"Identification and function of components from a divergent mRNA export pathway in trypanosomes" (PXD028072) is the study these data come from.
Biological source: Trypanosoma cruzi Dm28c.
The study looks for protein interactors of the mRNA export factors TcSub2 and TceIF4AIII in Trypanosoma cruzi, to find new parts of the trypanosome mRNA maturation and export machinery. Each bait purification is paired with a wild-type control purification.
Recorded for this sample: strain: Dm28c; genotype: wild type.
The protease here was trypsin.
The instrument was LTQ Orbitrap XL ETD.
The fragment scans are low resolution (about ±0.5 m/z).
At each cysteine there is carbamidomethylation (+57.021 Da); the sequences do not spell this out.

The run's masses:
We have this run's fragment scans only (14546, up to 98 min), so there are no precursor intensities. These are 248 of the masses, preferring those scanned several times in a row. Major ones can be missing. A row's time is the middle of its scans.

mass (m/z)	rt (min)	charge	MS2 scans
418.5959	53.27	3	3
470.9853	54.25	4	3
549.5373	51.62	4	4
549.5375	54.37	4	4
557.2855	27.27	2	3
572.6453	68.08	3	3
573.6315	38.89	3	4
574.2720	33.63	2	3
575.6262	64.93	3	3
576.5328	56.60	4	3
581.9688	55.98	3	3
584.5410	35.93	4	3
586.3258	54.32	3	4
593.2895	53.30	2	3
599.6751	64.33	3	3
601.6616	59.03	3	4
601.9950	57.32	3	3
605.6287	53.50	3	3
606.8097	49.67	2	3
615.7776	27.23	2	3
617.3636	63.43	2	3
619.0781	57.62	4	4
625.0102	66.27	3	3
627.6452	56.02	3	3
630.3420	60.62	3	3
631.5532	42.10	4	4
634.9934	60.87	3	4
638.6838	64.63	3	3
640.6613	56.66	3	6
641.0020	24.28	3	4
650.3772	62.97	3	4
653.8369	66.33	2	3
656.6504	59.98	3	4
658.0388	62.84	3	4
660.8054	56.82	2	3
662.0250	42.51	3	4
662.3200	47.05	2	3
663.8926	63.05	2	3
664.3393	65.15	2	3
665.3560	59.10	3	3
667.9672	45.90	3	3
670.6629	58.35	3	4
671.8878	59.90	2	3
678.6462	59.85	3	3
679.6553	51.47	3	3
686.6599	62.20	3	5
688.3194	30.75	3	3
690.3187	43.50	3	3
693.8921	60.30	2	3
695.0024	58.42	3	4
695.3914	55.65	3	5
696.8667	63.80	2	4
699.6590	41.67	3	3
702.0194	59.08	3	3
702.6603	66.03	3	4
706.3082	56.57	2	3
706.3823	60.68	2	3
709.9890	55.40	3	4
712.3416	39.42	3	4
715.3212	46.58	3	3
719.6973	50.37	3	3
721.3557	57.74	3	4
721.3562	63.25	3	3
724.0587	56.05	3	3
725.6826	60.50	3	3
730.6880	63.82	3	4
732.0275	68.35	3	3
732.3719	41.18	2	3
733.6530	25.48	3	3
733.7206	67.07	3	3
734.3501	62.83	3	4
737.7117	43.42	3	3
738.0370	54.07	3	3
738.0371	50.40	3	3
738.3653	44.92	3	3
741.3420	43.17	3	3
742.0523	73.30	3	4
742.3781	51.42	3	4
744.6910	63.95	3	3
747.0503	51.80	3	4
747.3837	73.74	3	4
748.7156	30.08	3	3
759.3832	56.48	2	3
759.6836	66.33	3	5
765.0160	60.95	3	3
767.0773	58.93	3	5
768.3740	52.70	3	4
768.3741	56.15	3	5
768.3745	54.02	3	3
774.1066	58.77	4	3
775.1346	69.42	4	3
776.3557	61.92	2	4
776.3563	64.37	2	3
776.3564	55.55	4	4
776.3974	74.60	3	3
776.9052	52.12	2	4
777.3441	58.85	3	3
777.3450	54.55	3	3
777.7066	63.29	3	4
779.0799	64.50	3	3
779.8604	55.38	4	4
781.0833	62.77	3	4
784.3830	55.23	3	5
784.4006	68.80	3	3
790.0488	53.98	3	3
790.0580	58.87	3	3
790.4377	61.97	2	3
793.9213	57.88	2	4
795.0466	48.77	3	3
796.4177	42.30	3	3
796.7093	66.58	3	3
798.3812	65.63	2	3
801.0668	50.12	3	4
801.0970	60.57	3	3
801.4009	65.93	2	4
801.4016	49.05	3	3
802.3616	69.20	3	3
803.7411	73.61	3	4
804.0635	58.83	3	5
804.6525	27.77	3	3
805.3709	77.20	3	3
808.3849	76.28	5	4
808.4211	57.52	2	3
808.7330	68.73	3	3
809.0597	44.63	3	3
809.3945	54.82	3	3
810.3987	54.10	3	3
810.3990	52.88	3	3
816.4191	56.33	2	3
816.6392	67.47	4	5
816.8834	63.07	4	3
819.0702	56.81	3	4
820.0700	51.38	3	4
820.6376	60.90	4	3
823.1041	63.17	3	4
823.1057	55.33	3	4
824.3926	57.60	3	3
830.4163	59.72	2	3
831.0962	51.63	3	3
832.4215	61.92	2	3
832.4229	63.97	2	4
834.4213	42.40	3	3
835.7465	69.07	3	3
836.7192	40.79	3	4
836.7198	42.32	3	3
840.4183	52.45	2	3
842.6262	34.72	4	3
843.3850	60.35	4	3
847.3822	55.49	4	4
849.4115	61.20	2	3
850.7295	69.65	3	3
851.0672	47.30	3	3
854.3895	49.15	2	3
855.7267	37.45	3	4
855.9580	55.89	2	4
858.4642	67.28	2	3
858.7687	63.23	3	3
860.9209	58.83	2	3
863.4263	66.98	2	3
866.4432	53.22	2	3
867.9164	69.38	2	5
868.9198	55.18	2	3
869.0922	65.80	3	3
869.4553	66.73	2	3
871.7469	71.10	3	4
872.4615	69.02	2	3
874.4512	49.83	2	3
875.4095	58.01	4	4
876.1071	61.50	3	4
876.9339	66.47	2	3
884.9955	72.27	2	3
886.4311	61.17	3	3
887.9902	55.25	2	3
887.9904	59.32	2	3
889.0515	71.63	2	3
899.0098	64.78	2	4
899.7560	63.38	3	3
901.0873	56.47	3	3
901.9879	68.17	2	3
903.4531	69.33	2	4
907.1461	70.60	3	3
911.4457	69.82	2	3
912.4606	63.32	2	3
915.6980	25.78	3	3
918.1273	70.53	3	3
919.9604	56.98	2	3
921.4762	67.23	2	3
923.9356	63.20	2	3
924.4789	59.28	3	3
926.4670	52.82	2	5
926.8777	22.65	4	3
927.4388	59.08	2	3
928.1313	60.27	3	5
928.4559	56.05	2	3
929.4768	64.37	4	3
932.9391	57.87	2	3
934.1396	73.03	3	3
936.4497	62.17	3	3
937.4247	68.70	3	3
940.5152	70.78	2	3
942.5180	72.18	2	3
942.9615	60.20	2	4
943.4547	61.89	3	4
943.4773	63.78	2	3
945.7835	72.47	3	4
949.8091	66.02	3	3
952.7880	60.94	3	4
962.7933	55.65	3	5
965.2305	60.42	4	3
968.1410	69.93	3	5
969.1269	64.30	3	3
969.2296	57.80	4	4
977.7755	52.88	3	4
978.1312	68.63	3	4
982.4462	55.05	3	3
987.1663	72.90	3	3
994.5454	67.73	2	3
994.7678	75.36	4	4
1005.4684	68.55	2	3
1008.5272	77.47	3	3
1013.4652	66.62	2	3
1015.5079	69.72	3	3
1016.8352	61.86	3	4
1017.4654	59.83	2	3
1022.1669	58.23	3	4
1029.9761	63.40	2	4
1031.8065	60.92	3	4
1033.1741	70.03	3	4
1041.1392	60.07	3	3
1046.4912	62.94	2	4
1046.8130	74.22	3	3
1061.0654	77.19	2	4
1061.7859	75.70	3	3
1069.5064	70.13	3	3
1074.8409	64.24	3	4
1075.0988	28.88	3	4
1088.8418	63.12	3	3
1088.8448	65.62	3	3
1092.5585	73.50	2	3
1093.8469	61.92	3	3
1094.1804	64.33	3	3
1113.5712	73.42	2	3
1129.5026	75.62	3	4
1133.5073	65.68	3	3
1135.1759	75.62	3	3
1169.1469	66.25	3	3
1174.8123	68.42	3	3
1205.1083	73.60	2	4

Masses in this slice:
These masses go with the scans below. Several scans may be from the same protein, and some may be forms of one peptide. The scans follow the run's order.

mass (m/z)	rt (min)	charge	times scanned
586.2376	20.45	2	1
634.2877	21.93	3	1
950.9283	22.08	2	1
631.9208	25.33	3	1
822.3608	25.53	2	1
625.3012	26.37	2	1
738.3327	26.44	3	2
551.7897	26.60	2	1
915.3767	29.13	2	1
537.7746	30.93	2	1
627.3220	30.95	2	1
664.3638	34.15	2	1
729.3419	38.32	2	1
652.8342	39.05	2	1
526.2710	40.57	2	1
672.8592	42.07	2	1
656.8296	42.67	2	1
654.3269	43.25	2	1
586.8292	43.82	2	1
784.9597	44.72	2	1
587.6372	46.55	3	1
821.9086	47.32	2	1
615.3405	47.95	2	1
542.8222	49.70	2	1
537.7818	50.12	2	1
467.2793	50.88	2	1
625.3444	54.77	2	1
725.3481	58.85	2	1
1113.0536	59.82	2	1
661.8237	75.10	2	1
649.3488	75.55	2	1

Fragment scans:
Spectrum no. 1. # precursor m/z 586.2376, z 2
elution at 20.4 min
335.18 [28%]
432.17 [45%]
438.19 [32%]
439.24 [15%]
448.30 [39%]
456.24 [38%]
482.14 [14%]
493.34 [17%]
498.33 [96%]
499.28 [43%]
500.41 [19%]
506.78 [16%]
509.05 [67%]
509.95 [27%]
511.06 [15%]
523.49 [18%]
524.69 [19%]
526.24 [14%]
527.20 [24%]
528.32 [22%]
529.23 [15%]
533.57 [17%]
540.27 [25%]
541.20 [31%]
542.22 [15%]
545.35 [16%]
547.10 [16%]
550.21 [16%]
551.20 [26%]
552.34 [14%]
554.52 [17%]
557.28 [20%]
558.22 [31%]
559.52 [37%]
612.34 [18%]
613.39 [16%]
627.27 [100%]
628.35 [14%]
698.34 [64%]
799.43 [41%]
Ions assigned: 335.18 (y(2)) | 498.33 (y(3)) | 627.27 (y(4)) | 698.34 (y(5)) | 799.43 (y(6)) | 545.35 (b(5)) | 456.24 (b(4)-H2O) | 527.20 (b(5)-H2O) | 499.28 (y(3) isotope) | 628.35 (y(4) isotope)
Best candidate: ENETAEYCR (99%)

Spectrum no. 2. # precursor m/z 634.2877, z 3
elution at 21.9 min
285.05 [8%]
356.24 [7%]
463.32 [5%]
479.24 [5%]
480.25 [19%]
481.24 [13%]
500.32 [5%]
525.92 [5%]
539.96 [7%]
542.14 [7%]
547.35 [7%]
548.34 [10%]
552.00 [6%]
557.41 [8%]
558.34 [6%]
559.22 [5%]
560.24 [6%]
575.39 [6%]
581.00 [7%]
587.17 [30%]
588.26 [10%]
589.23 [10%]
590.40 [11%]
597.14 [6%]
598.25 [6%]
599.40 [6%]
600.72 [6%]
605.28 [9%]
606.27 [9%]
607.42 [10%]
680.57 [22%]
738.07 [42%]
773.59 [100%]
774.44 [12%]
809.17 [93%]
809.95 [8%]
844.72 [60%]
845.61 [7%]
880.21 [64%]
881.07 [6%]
Ions assigned: 552.00 (y(9)^2+) | 680.57 (y(12)^2+) | 738.07 (y(13)^2+) | 773.59 (y(14)^2+) | 809.17 (y(15)^2+) | 844.72 (y(16)^2+) | 880.21 (y(17)^2+) | 285.05 (b(4)) | 356.24 (b(5)) | 542.14 (b(7)) | 607.42 (y(10)-H2O^2+) | 587.17 (y(17)^3+ or b(13)^2+)
Best candidate: AAAAAADGAEEEDEAPREK (99%)

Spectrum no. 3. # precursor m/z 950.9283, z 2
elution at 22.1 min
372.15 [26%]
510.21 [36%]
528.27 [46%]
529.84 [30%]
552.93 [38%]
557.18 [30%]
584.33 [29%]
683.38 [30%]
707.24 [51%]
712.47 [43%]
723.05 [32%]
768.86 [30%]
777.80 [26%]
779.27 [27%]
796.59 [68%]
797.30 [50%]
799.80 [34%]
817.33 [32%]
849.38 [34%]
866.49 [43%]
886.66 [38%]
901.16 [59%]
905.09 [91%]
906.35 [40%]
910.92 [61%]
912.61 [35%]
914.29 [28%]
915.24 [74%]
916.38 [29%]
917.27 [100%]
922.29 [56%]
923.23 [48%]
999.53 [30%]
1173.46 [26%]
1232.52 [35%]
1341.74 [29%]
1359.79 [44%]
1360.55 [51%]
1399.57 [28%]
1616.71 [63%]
Ions assigned: 1359.79 (y(12)) | 1616.71 (y(15)) | 1341.74 (y(12)-H2O)
Best candidate: AAAAAADGAEEEDEAPREK (60%)

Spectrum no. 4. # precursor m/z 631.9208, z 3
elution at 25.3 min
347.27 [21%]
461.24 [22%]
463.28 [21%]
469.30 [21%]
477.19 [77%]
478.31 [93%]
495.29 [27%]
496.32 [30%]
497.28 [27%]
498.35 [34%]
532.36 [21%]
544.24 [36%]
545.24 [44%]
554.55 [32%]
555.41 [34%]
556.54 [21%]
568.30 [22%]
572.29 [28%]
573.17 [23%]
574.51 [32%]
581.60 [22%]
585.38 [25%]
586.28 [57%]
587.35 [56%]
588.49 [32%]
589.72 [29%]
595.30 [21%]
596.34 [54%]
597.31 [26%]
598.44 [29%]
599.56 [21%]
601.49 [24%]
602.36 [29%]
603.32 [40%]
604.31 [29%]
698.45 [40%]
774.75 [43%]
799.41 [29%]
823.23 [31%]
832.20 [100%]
Compared with scan 1, this peptide measures about 722.28 Da heavier. Recurring here: that scan's y(3), y(5) and y(6).
Ions assigned: 498.35 (y(3)) | 698.45 (y(5)) | 799.41 (y(6)) | 586.28 (y(9)^2+) | 774.75 (y(12)^2+) | 832.20 (y(13)^2+) | 347.27 (b(3))
Best candidate: ACDYGRENETAEYCR (90%)

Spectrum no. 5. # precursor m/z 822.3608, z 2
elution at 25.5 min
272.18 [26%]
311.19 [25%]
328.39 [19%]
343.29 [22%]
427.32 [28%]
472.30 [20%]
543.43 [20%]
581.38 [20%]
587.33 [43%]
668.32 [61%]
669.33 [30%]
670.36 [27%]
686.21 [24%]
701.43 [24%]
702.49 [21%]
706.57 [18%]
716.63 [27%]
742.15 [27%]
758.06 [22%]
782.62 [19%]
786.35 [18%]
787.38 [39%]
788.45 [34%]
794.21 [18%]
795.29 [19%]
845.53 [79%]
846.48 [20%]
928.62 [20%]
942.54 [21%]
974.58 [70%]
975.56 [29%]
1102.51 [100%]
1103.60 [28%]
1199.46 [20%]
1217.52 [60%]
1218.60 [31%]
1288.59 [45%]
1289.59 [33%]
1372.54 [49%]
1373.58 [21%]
Ions assigned: 272.18 (y(2)) | 343.29 (y(3)) | 472.30 (y(4)) | 587.33 (y(5)) | 845.53 (y(7)) | 974.58 (y(8)) | 1102.51 (y(10)) | 1217.52 (y(11)) | 1288.59 (y(12)) | 427.32 (b(6)) | 1372.54 (b(15)) | 1199.46 (y(11)-H2O) | 581.38 (b(8)-H2O) | 846.48 (y(7) isotope) | 975.56 (y(8) isotope) | 1103.60 (y(10) isotope) | 1218.60 (y(11) isotope) | 1289.59 (y(12) isotope) | 1373.58 (b(15) isotope)
Best candidate: AAAAAADGAEEEDEAPR (99%)

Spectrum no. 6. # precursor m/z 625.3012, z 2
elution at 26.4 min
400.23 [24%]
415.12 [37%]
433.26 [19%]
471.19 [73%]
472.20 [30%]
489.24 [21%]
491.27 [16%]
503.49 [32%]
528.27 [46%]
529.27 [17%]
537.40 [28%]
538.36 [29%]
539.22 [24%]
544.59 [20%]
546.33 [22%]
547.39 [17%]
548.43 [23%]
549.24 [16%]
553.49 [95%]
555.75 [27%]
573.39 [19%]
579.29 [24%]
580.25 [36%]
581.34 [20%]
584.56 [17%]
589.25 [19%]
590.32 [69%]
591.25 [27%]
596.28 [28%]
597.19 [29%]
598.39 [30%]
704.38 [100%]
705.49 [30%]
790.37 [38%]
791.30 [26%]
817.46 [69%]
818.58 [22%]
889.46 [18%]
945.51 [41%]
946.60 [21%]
Ions assigned: 503.49 (y(4)) | 590.32 (y(5)) | 704.38 (y(6)) | 817.46 (y(7)) | 945.51 (y(9)) | 553.49 (y(10)^2+) | 433.26 (b(5)) | 546.33 (b(6)) | 415.12 (b(5)-H2O) | 528.27 (b(6)-H2O) | 529.27 (b(6)-H2O isotope) | 591.25 (y(5) isotope) | 705.49 (y(6) isotope) | 818.58 (y(7) isotope) | 946.60 (y(9) isotope)
Best candidate: GSCGALNSNTIR (99%)

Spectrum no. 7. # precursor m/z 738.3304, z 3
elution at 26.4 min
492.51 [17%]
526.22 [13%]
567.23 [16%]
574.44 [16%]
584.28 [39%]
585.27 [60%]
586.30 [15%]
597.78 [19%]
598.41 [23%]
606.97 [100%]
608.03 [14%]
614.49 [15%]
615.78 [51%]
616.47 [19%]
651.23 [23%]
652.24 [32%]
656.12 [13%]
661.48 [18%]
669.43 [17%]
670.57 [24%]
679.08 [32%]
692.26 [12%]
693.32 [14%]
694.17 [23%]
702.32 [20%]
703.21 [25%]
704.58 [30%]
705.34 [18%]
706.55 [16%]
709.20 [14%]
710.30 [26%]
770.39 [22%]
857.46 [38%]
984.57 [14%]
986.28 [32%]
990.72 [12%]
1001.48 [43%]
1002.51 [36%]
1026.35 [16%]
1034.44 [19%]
Ions assigned: 669.43 (y(5)) | 770.39 (y(6)) | 857.46 (y(7)) | 986.28 (y(8)) | 606.97 (y(10)^2+) | 1001.48 (b(9)) | 614.49 (b(11)^2+) | 679.08 (b(12)^2+) | 990.72 (b(17)^2+) | 651.23 (y(5)-H2O)
Best candidate: QVREEASSNPEESTCQFSK (90%)

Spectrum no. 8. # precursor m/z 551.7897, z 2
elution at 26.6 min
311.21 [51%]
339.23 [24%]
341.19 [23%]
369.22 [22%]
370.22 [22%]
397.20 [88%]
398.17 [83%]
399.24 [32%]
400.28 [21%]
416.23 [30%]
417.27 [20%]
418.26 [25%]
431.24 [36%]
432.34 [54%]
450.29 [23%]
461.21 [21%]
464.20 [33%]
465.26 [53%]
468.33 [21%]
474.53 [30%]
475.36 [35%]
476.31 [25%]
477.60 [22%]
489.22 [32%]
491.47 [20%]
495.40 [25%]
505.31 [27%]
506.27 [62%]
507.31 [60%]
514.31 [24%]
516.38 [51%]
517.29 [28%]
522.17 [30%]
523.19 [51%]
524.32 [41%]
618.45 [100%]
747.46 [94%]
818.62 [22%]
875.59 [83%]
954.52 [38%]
Ions assigned: 432.34 (y(4)) | 618.45 (y(6)) | 747.46 (y(7)) | 818.62 (y(8)) | 875.59 (y(9)) | 495.40 (y(10)^2+) | 339.23 (b(4)-NH3) | 468.33 (b(5)-NH3) | 514.31 (a(6))
Best candidate: LNGAEGEALTK (99%)

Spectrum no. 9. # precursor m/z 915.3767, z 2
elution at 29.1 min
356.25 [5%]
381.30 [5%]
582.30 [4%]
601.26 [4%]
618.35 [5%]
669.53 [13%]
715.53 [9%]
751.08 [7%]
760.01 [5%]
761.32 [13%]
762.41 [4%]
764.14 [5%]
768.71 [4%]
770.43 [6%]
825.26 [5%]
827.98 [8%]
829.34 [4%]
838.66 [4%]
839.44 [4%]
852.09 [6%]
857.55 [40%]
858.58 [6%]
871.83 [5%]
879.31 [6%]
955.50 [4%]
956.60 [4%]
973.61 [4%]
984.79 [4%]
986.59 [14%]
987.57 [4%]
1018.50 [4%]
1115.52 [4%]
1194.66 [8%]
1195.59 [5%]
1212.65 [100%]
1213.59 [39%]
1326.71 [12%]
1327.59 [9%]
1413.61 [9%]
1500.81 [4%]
Relative to scan 7, this peptide measures about 383.23 Da lighter. The peaks in common include scan 7's y(5), y(6), y(7) and y(8). Shifted by that mass: that scan's b(9) to 618.35 (b(6) here).
Ions assigned: 381.30 (y(3)) | 669.53 (y(5)) | 770.43 (y(6)) | 857.55 (y(7)) | 986.59 (y(8)) | 1115.52 (y(9)) | 1212.65 (y(10)) | 1326.71 (y(11)) | 1413.61 (y(12)) | 1500.81 (y(13)) | 751.08 (y(13)^2+) | 618.35 (b(6)) | 715.53 (b(7)) | 973.61 (b(9)) | 839.44 (y(7)-H2O) | 1194.66 (y(10)-H2O) | 601.26 (b(6)-NH3) | 955.50 (b(9)-H2O) | 858.58 (y(7) isotope) | 987.57 (y(8) isotope) | 1213.59 (y(10) isotope) | 1327.59 (y(11) isotope)
Best candidate: EEASSNPEESTCQFSK (99%)

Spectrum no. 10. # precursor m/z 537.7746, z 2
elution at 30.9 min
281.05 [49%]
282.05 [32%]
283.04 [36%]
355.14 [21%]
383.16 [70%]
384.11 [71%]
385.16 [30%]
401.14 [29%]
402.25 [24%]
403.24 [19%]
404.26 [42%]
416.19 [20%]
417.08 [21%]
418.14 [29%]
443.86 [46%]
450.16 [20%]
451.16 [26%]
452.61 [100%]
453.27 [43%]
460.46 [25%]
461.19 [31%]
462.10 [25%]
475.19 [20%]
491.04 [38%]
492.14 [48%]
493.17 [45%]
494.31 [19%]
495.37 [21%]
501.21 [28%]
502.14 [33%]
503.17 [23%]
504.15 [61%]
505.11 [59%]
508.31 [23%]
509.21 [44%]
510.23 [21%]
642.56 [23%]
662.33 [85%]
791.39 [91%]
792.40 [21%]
Ions assigned: 404.26 (y(3)) | 662.33 (y(5)) | 791.39 (y(6)) | 509.21 (y(8)^2+) | 792.40 (y(6) isotope)
Best candidate: GLIEEETQR (85%)

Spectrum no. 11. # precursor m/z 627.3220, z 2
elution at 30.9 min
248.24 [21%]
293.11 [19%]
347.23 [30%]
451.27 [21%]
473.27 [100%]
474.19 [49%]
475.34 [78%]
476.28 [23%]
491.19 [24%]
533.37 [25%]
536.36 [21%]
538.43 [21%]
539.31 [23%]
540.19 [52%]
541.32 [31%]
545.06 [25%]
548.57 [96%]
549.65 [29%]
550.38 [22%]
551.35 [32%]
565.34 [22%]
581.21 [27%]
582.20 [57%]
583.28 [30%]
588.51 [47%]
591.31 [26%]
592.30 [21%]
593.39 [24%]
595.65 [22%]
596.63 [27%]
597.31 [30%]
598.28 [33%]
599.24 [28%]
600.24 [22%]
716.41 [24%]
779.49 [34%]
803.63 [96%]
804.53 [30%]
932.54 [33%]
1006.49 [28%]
Ions assigned: 248.24 (y(2)) | 347.23 (y(3)) | 475.34 (y(4)) | 588.51 (y(5)) | 716.41 (y(6)) | 803.63 (y(7)) | 932.54 (y(8)) | 548.57 (y(9)^2+) | 451.27 (b(4)) | 779.49 (b(7)) | 1006.49 (b(9)) | 539.31 (y(9)-H2O^2+) | 476.28 (y(4) isotope) | 804.53 (y(7) isotope)
Best candidate: GTYESQIQVTK (99%)

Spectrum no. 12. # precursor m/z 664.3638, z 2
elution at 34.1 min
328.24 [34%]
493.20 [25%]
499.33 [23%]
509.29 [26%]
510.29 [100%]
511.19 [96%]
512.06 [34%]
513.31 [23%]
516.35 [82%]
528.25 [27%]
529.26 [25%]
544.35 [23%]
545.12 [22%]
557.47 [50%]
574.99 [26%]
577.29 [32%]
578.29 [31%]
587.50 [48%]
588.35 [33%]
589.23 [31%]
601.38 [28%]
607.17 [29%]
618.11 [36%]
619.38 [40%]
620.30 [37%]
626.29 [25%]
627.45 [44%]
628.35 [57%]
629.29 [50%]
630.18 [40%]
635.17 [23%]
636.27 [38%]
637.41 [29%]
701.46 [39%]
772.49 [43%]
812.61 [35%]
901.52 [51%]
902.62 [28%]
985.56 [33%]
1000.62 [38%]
Ions assigned: 516.35 (y(5)) | 587.50 (y(6)) | 701.46 (y(7)) | 772.49 (y(8)) | 901.52 (y(9)) | 1000.62 (y(10)) | 557.47 (y(11)^2+) | 328.24 (b(3)) | 627.45 (b(6)) | 812.61 (b(8)) | 499.33 (y(5)-NH3) | 902.62 (y(9) isotope)
Best candidate: TLIVEANAPSNAK (99%)

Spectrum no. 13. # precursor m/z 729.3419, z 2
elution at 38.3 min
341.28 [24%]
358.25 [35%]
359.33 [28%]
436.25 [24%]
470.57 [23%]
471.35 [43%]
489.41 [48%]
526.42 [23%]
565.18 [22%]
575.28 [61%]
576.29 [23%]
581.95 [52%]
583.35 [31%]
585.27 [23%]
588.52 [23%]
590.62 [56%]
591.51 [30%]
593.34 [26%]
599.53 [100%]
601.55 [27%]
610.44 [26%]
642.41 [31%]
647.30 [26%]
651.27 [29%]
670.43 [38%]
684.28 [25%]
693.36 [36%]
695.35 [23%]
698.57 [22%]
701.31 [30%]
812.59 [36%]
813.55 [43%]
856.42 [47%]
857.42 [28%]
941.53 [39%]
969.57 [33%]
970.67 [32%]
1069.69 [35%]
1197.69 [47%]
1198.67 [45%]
Ions assigned: 436.25 (y(4)) | 599.53 (y(5)) | 670.43 (y(6)) | 856.42 (y(8)) | 969.57 (y(9)) | 601.55 (b(6)) | 583.35 (b(6)-H2O) | 698.57 (b(7)-H2O) | 857.42 (y(8) isotope)
Best candidate: LSDATIDAAYGGM[+15.9949]R as its M+1 isotope (85%)

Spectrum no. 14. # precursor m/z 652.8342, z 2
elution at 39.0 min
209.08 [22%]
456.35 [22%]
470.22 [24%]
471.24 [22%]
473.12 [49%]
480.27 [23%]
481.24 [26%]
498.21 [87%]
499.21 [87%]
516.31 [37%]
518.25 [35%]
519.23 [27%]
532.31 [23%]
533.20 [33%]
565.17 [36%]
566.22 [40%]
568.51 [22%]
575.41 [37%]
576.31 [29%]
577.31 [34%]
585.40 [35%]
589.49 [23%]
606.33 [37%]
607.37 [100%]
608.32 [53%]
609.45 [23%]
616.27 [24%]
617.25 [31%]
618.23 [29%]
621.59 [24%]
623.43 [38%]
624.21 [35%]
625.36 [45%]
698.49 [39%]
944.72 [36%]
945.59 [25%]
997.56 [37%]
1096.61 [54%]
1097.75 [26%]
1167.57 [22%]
Ions assigned: 607.37 (y(5)) | 997.56 (y(8)) | 1096.61 (y(9)) | 1167.57 (y(10)) | 209.08 (b(2)) | 471.24 (b(4)) | 585.40 (b(5)) | 698.49 (b(6)) | 608.32 (y(5) isotope) | 1097.75 (y(9) isotope)
Best candidate: HAVYNIPSFEK (99%)

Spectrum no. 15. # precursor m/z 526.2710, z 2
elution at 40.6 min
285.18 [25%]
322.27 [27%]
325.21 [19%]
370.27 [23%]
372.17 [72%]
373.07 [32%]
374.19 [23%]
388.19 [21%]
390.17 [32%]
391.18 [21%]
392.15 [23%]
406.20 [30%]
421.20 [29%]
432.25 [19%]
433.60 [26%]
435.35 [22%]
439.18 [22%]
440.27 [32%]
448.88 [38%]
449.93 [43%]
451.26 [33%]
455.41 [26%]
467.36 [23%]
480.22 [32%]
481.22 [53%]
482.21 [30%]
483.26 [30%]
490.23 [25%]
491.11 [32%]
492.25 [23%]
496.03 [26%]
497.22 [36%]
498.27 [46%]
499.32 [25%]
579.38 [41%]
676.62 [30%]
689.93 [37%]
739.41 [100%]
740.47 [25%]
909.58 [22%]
Ions assigned: 322.27 (y(2)) | 421.20 (y(3)) | 579.38 (y(5)) | 739.41 (y(6)) | 370.27 (y(6)^2+) | 909.58 (y(8)) | 491.11 (y(9)^2+) | 285.18 (a(4)) | 455.41 (y(8)^2+ or b(5)-H2O) | 740.47 (y(6) isotope)
Best candidate: AAGLCSAVFR (95%)

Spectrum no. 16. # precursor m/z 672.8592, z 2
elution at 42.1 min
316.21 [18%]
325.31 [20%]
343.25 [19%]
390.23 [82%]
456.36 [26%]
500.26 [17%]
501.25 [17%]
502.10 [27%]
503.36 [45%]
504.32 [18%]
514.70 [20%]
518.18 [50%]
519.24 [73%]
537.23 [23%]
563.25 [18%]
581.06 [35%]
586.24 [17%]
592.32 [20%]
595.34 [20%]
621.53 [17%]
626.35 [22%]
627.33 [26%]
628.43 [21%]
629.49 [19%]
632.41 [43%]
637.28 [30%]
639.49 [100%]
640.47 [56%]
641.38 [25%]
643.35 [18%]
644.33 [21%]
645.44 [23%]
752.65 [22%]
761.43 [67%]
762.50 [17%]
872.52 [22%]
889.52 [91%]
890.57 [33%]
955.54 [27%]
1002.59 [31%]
Ions assigned: 390.23 (y(3)) | 503.36 (y(4)) | 632.41 (y(5)) | 761.43 (y(6)) | 889.52 (y(7)) | 1002.59 (y(8)) | 502.10 (y(8)^2+) | 581.06 (y(10)^2+) | 343.25 (b(4)) | 456.36 (b(5)) | 955.54 (b(9)) | 872.52 (y(7)-NH3) | 325.31 (b(4)-H2O) | 504.32 (y(4) isotope) | 762.50 (y(6) isotope) | 890.57 (y(7) isotope)
Best candidate: ALSAIQEEISQR (99%)

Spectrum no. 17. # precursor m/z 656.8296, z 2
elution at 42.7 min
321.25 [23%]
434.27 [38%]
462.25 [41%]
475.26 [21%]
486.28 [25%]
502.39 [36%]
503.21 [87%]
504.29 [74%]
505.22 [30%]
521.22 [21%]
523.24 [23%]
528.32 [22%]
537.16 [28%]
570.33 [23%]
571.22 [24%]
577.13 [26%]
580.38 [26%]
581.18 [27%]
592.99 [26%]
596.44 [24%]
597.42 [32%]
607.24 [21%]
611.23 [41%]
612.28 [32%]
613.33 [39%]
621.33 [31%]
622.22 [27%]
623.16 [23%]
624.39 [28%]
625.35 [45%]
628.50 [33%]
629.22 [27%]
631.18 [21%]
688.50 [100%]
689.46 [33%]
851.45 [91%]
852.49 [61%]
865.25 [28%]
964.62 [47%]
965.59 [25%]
Ions assigned: 502.39 (y(4)) | 688.50 (y(6)) | 851.45 (y(7)) | 964.62 (y(8)) | 592.99 (y(10)^2+) | 628.50 (y(11)^2+) | 462.25 (b(5)) | 625.35 (b(6)) | 321.25 (a(4)) | 434.27 (a(5)) | 689.46 (y(6) isotope) | 852.49 (y(7) isotope) | 965.59 (y(8) isotope)
Best candidate: GAGYLYGEEVVR (99%)

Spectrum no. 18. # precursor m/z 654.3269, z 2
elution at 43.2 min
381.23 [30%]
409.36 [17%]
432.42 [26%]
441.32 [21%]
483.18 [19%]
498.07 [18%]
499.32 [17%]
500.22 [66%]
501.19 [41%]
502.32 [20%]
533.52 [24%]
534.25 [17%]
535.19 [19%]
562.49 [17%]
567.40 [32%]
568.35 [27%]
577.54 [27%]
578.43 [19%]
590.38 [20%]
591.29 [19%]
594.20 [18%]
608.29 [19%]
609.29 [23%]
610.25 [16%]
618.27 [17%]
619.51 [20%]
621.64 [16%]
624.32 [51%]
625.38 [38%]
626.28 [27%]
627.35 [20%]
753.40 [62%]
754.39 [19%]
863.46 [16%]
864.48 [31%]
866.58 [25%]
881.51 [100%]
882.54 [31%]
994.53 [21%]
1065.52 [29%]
Ions assigned: 567.40 (y(5)) | 624.32 (y(6)) | 753.40 (y(7)) | 881.51 (y(8)) | 441.32 (y(8)^2+) | 994.53 (y(9)) | 498.07 (y(9)^2+) | 1065.52 (y(10)) | 533.52 (y(10)^2+) | 863.46 (y(8)-H2O) | 409.36 (b(4)-H2O) | 754.39 (y(7) isotope) | 882.54 (y(8) isotope)
Best candidate: ELAIQEGDFASK (99%)

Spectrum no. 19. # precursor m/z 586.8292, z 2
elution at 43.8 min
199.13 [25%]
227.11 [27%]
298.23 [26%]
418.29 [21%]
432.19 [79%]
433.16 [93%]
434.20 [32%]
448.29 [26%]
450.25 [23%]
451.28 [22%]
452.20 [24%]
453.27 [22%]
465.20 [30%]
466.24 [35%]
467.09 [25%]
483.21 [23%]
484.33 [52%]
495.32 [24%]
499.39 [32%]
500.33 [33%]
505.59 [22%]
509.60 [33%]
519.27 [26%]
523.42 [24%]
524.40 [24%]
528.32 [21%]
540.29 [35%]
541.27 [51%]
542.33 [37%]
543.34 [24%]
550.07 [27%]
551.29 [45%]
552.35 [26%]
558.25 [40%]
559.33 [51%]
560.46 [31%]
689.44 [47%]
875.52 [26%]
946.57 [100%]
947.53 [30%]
Ions assigned: 448.29 (y(4)) | 519.27 (y(5)) | 689.44 (y(7)) | 875.52 (y(9)) | 946.57 (y(10)) | 227.11 (b(2)) | 298.23 (b(3)) | 484.33 (b(5)) | 466.24 (b(5)-H2O) | 199.13 (a(2)) | 947.53 (y(10) isotope)
Best candidate: ILADAIGAVDSK (90%)

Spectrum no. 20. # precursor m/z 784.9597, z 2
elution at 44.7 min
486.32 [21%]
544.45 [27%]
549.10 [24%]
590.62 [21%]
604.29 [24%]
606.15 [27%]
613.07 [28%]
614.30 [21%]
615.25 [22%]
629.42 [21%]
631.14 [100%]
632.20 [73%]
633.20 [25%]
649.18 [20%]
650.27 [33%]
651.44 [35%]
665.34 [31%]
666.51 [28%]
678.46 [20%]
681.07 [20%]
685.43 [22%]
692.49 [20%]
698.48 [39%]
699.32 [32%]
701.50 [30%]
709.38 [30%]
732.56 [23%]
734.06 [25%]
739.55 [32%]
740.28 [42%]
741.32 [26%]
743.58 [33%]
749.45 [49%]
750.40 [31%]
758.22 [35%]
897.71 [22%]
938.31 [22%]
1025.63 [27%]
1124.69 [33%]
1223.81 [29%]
Ions assigned: 544.45 (y(5)) | 743.58 (y(7)) | 897.71 (b(8)) | 1025.63 (b(9)) | 1124.69 (b(10)) | 1223.81 (b(11)) | 685.43 (a(6))
Best candidate: ITNRDIIAQVVQAK (90%)

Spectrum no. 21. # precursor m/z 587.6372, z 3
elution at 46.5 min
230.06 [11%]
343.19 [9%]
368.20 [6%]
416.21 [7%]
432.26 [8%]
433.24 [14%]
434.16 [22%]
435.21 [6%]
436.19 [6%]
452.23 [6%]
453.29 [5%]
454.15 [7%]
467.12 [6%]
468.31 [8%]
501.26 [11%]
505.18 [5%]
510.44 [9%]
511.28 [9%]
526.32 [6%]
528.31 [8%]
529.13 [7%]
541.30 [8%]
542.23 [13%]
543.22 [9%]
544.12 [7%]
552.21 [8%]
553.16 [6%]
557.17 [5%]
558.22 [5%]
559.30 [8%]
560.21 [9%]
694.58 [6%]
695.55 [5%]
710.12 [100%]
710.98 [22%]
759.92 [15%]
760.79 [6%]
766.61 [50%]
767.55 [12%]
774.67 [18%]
Ions assigned: 454.15 (y(4)) | 710.12 (y(13)^2+) | 766.61 (y(14)^2+) | 230.06 (b(2)) | 343.19 (b(3)) | 511.28 (y(5) or y(9)^2+)
Best candidate: TQIPVSNFSFEGVHAK (90%)

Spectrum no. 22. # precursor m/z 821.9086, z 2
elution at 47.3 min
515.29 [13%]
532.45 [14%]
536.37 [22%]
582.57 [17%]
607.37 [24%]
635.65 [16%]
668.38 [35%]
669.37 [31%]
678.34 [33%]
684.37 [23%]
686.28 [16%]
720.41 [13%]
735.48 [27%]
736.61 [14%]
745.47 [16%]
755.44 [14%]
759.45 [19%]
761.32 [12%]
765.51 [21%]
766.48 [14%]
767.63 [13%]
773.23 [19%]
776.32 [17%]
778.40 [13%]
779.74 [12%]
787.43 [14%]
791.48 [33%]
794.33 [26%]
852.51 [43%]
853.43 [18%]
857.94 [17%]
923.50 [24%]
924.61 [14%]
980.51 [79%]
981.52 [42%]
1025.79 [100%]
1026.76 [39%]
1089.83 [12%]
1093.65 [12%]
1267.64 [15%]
Ions assigned: 536.37 (y(4)) | 607.37 (y(5)) | 678.34 (y(6)) | 765.51 (y(7)) | 852.51 (y(8)) | 923.50 (y(9)) | 980.51 (y(10)) | 1093.65 (y(11)) | 1267.64 (y(13)) | 720.41 (b(7)) | 791.48 (b(8)) | 853.43 (y(8) isotope) | 924.61 (y(9) isotope) | 981.52 (y(10) isotope)
Best candidate: YVLSSLGASSAAETMR (99%)

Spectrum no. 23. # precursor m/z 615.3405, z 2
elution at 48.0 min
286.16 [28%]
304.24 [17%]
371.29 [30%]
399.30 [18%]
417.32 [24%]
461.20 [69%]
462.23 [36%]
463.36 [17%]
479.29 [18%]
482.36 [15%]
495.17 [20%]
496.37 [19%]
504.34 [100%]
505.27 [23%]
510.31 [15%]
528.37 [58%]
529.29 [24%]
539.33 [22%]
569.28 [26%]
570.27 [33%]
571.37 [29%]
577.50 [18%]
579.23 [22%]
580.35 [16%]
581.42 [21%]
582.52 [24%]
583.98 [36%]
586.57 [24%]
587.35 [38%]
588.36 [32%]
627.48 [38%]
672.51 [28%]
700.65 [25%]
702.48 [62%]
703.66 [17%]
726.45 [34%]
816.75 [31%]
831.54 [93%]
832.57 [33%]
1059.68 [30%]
Ions assigned: 304.24 (y(2)) | 417.32 (y(3)) | 504.34 (y(4)) | 702.48 (y(6)) | 831.54 (y(7)) | 1059.68 (y(9)) | 286.16 (b(3)) | 399.30 (b(4)) | 528.37 (b(5)) | 627.48 (b(6)) | 726.45 (b(7)) | 510.31 (b(5)-H2O) | 371.29 (a(4)) | 505.27 (y(4) isotope) | 529.29 (b(5) isotope) | 703.66 (y(6) isotope) | 832.57 (y(7) isotope)
Best candidate: VADIEVVSLER (99%)

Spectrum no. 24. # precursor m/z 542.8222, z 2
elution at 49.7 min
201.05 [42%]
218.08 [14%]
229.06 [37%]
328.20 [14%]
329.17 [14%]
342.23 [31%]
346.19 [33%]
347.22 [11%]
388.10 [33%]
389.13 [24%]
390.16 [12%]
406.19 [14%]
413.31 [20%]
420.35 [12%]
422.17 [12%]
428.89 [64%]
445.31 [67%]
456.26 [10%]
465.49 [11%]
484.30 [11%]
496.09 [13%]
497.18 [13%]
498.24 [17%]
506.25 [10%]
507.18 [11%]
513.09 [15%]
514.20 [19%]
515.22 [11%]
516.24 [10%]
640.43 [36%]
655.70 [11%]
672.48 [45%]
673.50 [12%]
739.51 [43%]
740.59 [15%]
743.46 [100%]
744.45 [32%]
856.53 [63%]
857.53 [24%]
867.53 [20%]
Against scan 20, the neutral mass is about 484.28 Da lighter. Shared peaks include that scan's y(7). Moved by the same mass: scan 20's b(8) to 413.31 (b(4) here), b(10) to 640.43 (b(6) here), b(11) to 739.51 (b(7) here).
Ions assigned: 218.08 (y(2)) | 346.19 (y(3)) | 445.31 (y(4)) | 672.48 (y(6)) | 743.46 (y(7)) | 856.53 (y(8)) | 428.89 (y(8)^2+) | 229.06 (b(2)) | 342.23 (b(3)) | 413.31 (b(4)) | 640.43 (b(6)) | 739.51 (b(7)) | 867.53 (b(8)) | 328.20 (y(3)-H2O) | 329.17 (y(3)-NH3) | 201.05 (a(2)) | 673.50 (y(6) isotope) | 740.59 (b(7) isotope) | 744.45 (y(7) isotope) | 857.53 (y(8) isotope)
Best candidate: DIIAQVVQAK (99%)

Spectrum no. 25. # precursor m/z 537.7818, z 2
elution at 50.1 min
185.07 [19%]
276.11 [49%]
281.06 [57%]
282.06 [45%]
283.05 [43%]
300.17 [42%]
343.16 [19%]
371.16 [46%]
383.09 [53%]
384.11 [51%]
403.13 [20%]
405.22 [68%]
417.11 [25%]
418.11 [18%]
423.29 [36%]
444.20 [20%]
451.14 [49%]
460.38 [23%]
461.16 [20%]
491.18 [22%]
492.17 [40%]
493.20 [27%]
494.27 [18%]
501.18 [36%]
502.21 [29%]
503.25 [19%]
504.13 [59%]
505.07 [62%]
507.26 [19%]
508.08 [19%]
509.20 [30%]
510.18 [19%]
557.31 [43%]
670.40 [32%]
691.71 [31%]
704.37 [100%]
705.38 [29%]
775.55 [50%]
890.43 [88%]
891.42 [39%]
Ions assigned: 276.11 (y(2)) | 405.22 (y(3)) | 704.37 (y(5)) | 775.55 (y(6)) | 890.43 (y(7)) | 185.07 (b(2)) | 300.17 (b(3)) | 371.16 (b(4)) | 557.31 (b(5)) | 670.40 (b(6)) | 343.16 (a(4)) | 705.38 (y(5) isotope) | 891.42 (y(7) isotope)
Best candidate: ALDAWLETR (99%)

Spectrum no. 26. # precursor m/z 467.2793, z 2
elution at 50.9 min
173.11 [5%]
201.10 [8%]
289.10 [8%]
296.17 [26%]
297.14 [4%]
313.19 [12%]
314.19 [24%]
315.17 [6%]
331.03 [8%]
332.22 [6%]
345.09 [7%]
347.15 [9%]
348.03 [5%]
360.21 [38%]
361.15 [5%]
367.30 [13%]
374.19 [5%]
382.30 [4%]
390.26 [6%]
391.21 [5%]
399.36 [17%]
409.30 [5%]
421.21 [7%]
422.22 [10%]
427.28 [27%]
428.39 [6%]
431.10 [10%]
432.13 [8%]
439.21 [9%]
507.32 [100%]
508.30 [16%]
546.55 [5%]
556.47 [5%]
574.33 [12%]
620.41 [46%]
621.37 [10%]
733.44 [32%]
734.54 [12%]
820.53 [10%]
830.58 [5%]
Ions assigned: 289.10 (y(2)) | 360.21 (y(3)) | 507.32 (y(4)) | 620.41 (y(5)) | 733.44 (y(6)) | 367.30 (y(6)^2+) | 820.53 (y(7)) | 201.10 (b(2)) | 314.19 (b(3)) | 427.28 (b(4)) | 574.33 (b(5)) | 296.17 (b(3)-H2O) | 409.30 (b(4)-H2O) | 556.47 (b(5)-H2O) | 173.11 (a(2)) | 361.15 (y(3) isotope) | 428.39 (b(4) isotope) | 508.30 (y(4) isotope) | 621.37 (y(5) isotope) | 734.54 (y(6) isotope)
Best candidate: LSLLFANR (99%)

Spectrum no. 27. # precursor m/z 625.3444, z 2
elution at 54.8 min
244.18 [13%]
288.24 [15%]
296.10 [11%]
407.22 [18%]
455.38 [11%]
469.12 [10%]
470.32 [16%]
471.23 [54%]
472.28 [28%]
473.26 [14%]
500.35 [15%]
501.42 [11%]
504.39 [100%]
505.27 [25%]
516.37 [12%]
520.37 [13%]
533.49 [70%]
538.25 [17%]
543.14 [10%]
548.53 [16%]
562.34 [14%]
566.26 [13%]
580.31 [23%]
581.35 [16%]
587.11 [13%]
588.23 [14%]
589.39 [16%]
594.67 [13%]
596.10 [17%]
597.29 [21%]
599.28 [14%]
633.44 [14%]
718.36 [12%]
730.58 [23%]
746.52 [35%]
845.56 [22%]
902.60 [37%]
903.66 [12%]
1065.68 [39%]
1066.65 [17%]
Ions assigned: 244.18 (y(2)) | 407.22 (y(3)) | 504.39 (y(4)) | 730.58 (y(6)) | 845.56 (y(7)) | 902.60 (y(8)) | 1065.68 (y(9)) | 533.49 (y(9)^2+) | 520.37 (b(5)) | 633.44 (b(6)) | 746.52 (b(7)) | 505.27 (y(4) isotope) | 903.66 (y(8) isotope) | 1066.65 (y(9) isotope)
Best candidate: LAYGDIIPYPK (99%)

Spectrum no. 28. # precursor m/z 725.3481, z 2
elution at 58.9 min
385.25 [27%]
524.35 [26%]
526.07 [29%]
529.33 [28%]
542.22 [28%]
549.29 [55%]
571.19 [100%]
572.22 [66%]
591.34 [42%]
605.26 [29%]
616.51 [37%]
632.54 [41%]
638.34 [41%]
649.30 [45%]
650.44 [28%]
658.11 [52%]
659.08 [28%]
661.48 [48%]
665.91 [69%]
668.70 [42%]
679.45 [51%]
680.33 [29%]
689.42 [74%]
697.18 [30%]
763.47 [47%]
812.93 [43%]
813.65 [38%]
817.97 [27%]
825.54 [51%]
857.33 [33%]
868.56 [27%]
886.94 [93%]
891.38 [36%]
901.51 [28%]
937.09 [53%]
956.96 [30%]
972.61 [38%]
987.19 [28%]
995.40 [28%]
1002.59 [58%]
Ions assigned: 549.29 (y(5)) | 825.54 (y(7)) | 972.61 (y(8)) | 632.54 (y(10)^2+) | 901.51 (b(7))
Best candidate: DAYQFLYSVSEK (90%)

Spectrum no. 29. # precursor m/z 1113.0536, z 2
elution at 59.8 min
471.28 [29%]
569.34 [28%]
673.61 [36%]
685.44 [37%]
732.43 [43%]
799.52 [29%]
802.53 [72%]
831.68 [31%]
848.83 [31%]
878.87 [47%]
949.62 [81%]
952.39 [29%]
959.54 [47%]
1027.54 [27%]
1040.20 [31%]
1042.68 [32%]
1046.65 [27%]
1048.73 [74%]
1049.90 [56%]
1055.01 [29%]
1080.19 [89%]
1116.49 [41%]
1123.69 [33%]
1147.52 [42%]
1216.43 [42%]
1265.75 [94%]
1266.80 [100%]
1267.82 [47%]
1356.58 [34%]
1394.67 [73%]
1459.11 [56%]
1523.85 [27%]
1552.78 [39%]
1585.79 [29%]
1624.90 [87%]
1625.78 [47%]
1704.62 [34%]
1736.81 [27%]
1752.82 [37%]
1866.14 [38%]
Ions assigned: 673.61 (y(6)) | 802.53 (y(7)) | 949.62 (y(8)) | 1048.73 (y(9)) | 1265.75 (y(11)) | 1394.67 (y(12)) | 1523.85 (y(13)) | 1624.90 (y(14)) | 1752.82 (y(15)) | 1866.14 (y(16)) | 831.68 (b(7)) | 1552.78 (b(13)) | 569.34 (y(5)-NH3) | 685.44 (b(6)-NH3) | 1736.81 (b(15)-NH3) | 1049.90 (y(9) isotope) | 1625.78 (y(14) isotope)
Best candidate: YPVLQTEEGCVFESNAILR (99%)

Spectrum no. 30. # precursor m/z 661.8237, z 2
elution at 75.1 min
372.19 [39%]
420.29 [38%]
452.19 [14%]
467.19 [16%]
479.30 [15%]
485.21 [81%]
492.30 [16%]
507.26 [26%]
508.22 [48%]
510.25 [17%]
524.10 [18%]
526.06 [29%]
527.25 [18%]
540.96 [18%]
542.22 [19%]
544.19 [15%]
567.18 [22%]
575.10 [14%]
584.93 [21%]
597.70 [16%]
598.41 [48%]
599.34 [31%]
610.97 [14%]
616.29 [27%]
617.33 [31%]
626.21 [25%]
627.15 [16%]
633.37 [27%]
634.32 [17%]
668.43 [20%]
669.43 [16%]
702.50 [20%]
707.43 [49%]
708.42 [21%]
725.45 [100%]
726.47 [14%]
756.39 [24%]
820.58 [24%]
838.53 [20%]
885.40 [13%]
Ions assigned: 420.29 (y(3)) | 668.43 (y(5)) | 725.45 (y(6)) | 838.53 (y(7)) | 540.96 (y(9)^2+) | 372.19 (b(3)) | 485.21 (b(4)) | 598.41 (b(5)) | 756.39 (b(7)) | 726.47 (y(6) isotope)
Best candidate: [+42.0106]-AEELLGTFNMR (99%)

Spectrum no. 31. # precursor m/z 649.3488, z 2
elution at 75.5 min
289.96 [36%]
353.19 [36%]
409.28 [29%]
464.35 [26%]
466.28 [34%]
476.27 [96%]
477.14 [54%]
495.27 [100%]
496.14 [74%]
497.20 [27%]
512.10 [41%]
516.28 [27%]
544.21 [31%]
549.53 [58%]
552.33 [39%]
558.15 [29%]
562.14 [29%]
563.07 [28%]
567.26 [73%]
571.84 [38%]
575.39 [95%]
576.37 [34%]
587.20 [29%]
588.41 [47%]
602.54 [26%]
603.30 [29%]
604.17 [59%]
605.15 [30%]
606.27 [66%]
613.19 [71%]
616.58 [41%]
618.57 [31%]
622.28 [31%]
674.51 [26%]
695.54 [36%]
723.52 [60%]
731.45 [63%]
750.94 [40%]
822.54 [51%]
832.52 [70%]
Ions assigned: 476.27 (y(3)) | 575.39 (y(4)) | 674.51 (y(5)) | 731.45 (y(6)) | 832.52 (y(7)) | 353.19 (b(4)) | 466.28 (b(5)) | 723.52 (b(8)) | 822.54 (b(9)) | 464.35 (y(8)-H2O^2+) | 576.37 (y(4) isotope)
Best candidate: [-17.0265]-QLGALTGVVWDR (99%)

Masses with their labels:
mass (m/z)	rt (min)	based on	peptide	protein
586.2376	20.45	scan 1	ENETAEYCR	Putative elongation factor 1-gamma (EF-1-gamma) (A0A2V2VX34)
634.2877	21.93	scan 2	AAAAAADGAEEEDEAPREK	Putative elongation factor 1-gamma (EF-1-gamma) (A0A2V2VX34)
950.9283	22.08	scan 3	AAAAAADGAEEEDEAPREK (uncertain)	Putative elongation factor 1-gamma (EF-1-gamma) (A0A2V2VX34), if the peptide is right
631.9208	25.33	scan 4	ACDYGRENETAEYCR	Putative elongation factor 1-gamma (EF-1-gamma) (A0A2V2VX34)
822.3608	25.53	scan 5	AAAAAADGAEEEDEAPR	Putative elongation factor 1-gamma (EF-1-gamma) (A0A2V2VX34)
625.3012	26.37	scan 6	GSCGALNSNTIR	ATP synthase F1 subunit gamma protein (V5BLX9)
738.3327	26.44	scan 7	QVREEASSNPEESTCQFSK	60S ribosomal protein L5 (V5BHY0)
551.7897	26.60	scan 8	LNGAEGEALTK	Putative elongation factor 1-gamma (EF-1-gamma) (A0A2V2VX34)
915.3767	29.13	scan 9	EEASSNPEESTCQFSK	60S ribosomal protein L5 (V5BHY0)
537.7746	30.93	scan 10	GLIEEETQR	FACT complex subunit (A0A7J6Y5Y4)
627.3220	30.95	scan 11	GTYESQIQVTK	FACT complex subunit (A0A7J6Y5Y4)
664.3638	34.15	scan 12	TLIVEANAPSNAK	FACT complex subunit (A0A7J6Y5Y4)
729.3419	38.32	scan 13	LSDATIDAAYGGM[+15.9949]R as its M+1 isotope	Citrate synthase (V5BWC7)
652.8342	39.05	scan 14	HAVYNIPSFEK	ATP synthase F1 subunit gamma protein (V5BLX9)
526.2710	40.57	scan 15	AAGLCSAVFR	FACT complex subunit (A0A7J6Y5Y4)
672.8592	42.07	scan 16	ALSAIQEEISQR	FACT complex subunit (A0A7J6Y5Y4)
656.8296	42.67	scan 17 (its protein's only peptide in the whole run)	GAGYLYGEEVVR	Serine/threonine-protein phosphatase (V5B5K9) (rests on one peptide)
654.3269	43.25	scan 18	ELAIQEGDFASK	FACT complex subunit (A0A7J6Y5Y4)
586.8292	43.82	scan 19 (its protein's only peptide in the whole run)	ILADAIGAVDSK	Uncharacterized protein (A0A2V2V7C8) (rests on one peptide)
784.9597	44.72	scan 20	ITNRDIIAQVVQAK	60S ribosomal protein L5 (V5BHY0)
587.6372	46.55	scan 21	TQIPVSNFSFEGVHAK	FACT complex subunit (A0A7J6Y5Y4)
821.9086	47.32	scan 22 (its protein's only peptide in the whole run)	YVLSSLGASSAAETMR	Uncharacterized protein (V5B8V4) (rests on one peptide)
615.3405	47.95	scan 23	VADIEVVSLER	FACT complex subunit (A0A7J6Y5Y4)
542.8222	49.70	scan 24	DIIAQVVQAK	60S ribosomal protein L5 (V5BHY0)
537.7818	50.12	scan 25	ALDAWLETR	Putative elongation factor 1-gamma (EF-1-gamma) (A0A2V2VX34)
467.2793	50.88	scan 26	LSLLFANR	NADH-cytochrome b5 reductase (V5B8B1)
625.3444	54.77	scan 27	LAYGDIIPYPK	FACT complex subunit (A0A7J6Y5Y4)
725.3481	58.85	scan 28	DAYQFLYSVSEK	FACT complex subunit (A0A7J6Y5Y4)
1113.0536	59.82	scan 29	YPVLQTEEGCVFESNAILR	Putative elongation factor 1-gamma (EF-1-gamma) (A0A2V2VX34)
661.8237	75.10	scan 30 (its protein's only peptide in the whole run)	[+42.0106]-AEELLGTFNMR	Uncharacterized protein (V5B9J8) (rests on one peptide)
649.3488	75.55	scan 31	[-17.0265]-QLGALTGVVWDR	Citrate synthase (V5BWC7)

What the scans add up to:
- Scans 1, 2, 4, 5, 8, 25 and 29: 7 peptides of Putative elongation factor 1-gamma (EF-1-gamma) (C4B63_5g789, A0A2V2VX34). These scans cover residues 34-48, 56-74, 139-147, 172-182 and 235-253 of its 411 residues. Scan 3 may belong here too.
- Scans 6 and 14: 2 peptides of ATP synthase F1 subunit gamma protein (TCDM_04251, V5BLX9). These scans cover residues 82-93 and 173-183 of its 306 residues.
- Scans 7, 9, 20 and 24: 4 peptides of 60S ribosomal protein L5 (TCDM_07951, V5BHY0). These scans cover residues 20-33 and 181-199 of its 274 residues.
- Scans 10, 11, 12, 15, 16, 18, 21, 23, 27 and 28: 10 peptides of FACT complex subunit (ECC02_005550, A0A7J6Y5Y4). These scans cover residues 155-166, 205-214, 219-227, 232-243, 275-285, 314-338, 526-536, 800-815 and 840-850 of its 1052 residues.
- Scans 13 and 31: 2 peptides of Citrate synthase (TCDM_02367, V5BWC7). These scans cover residues 55-68 and 437-448 of its 472 residues.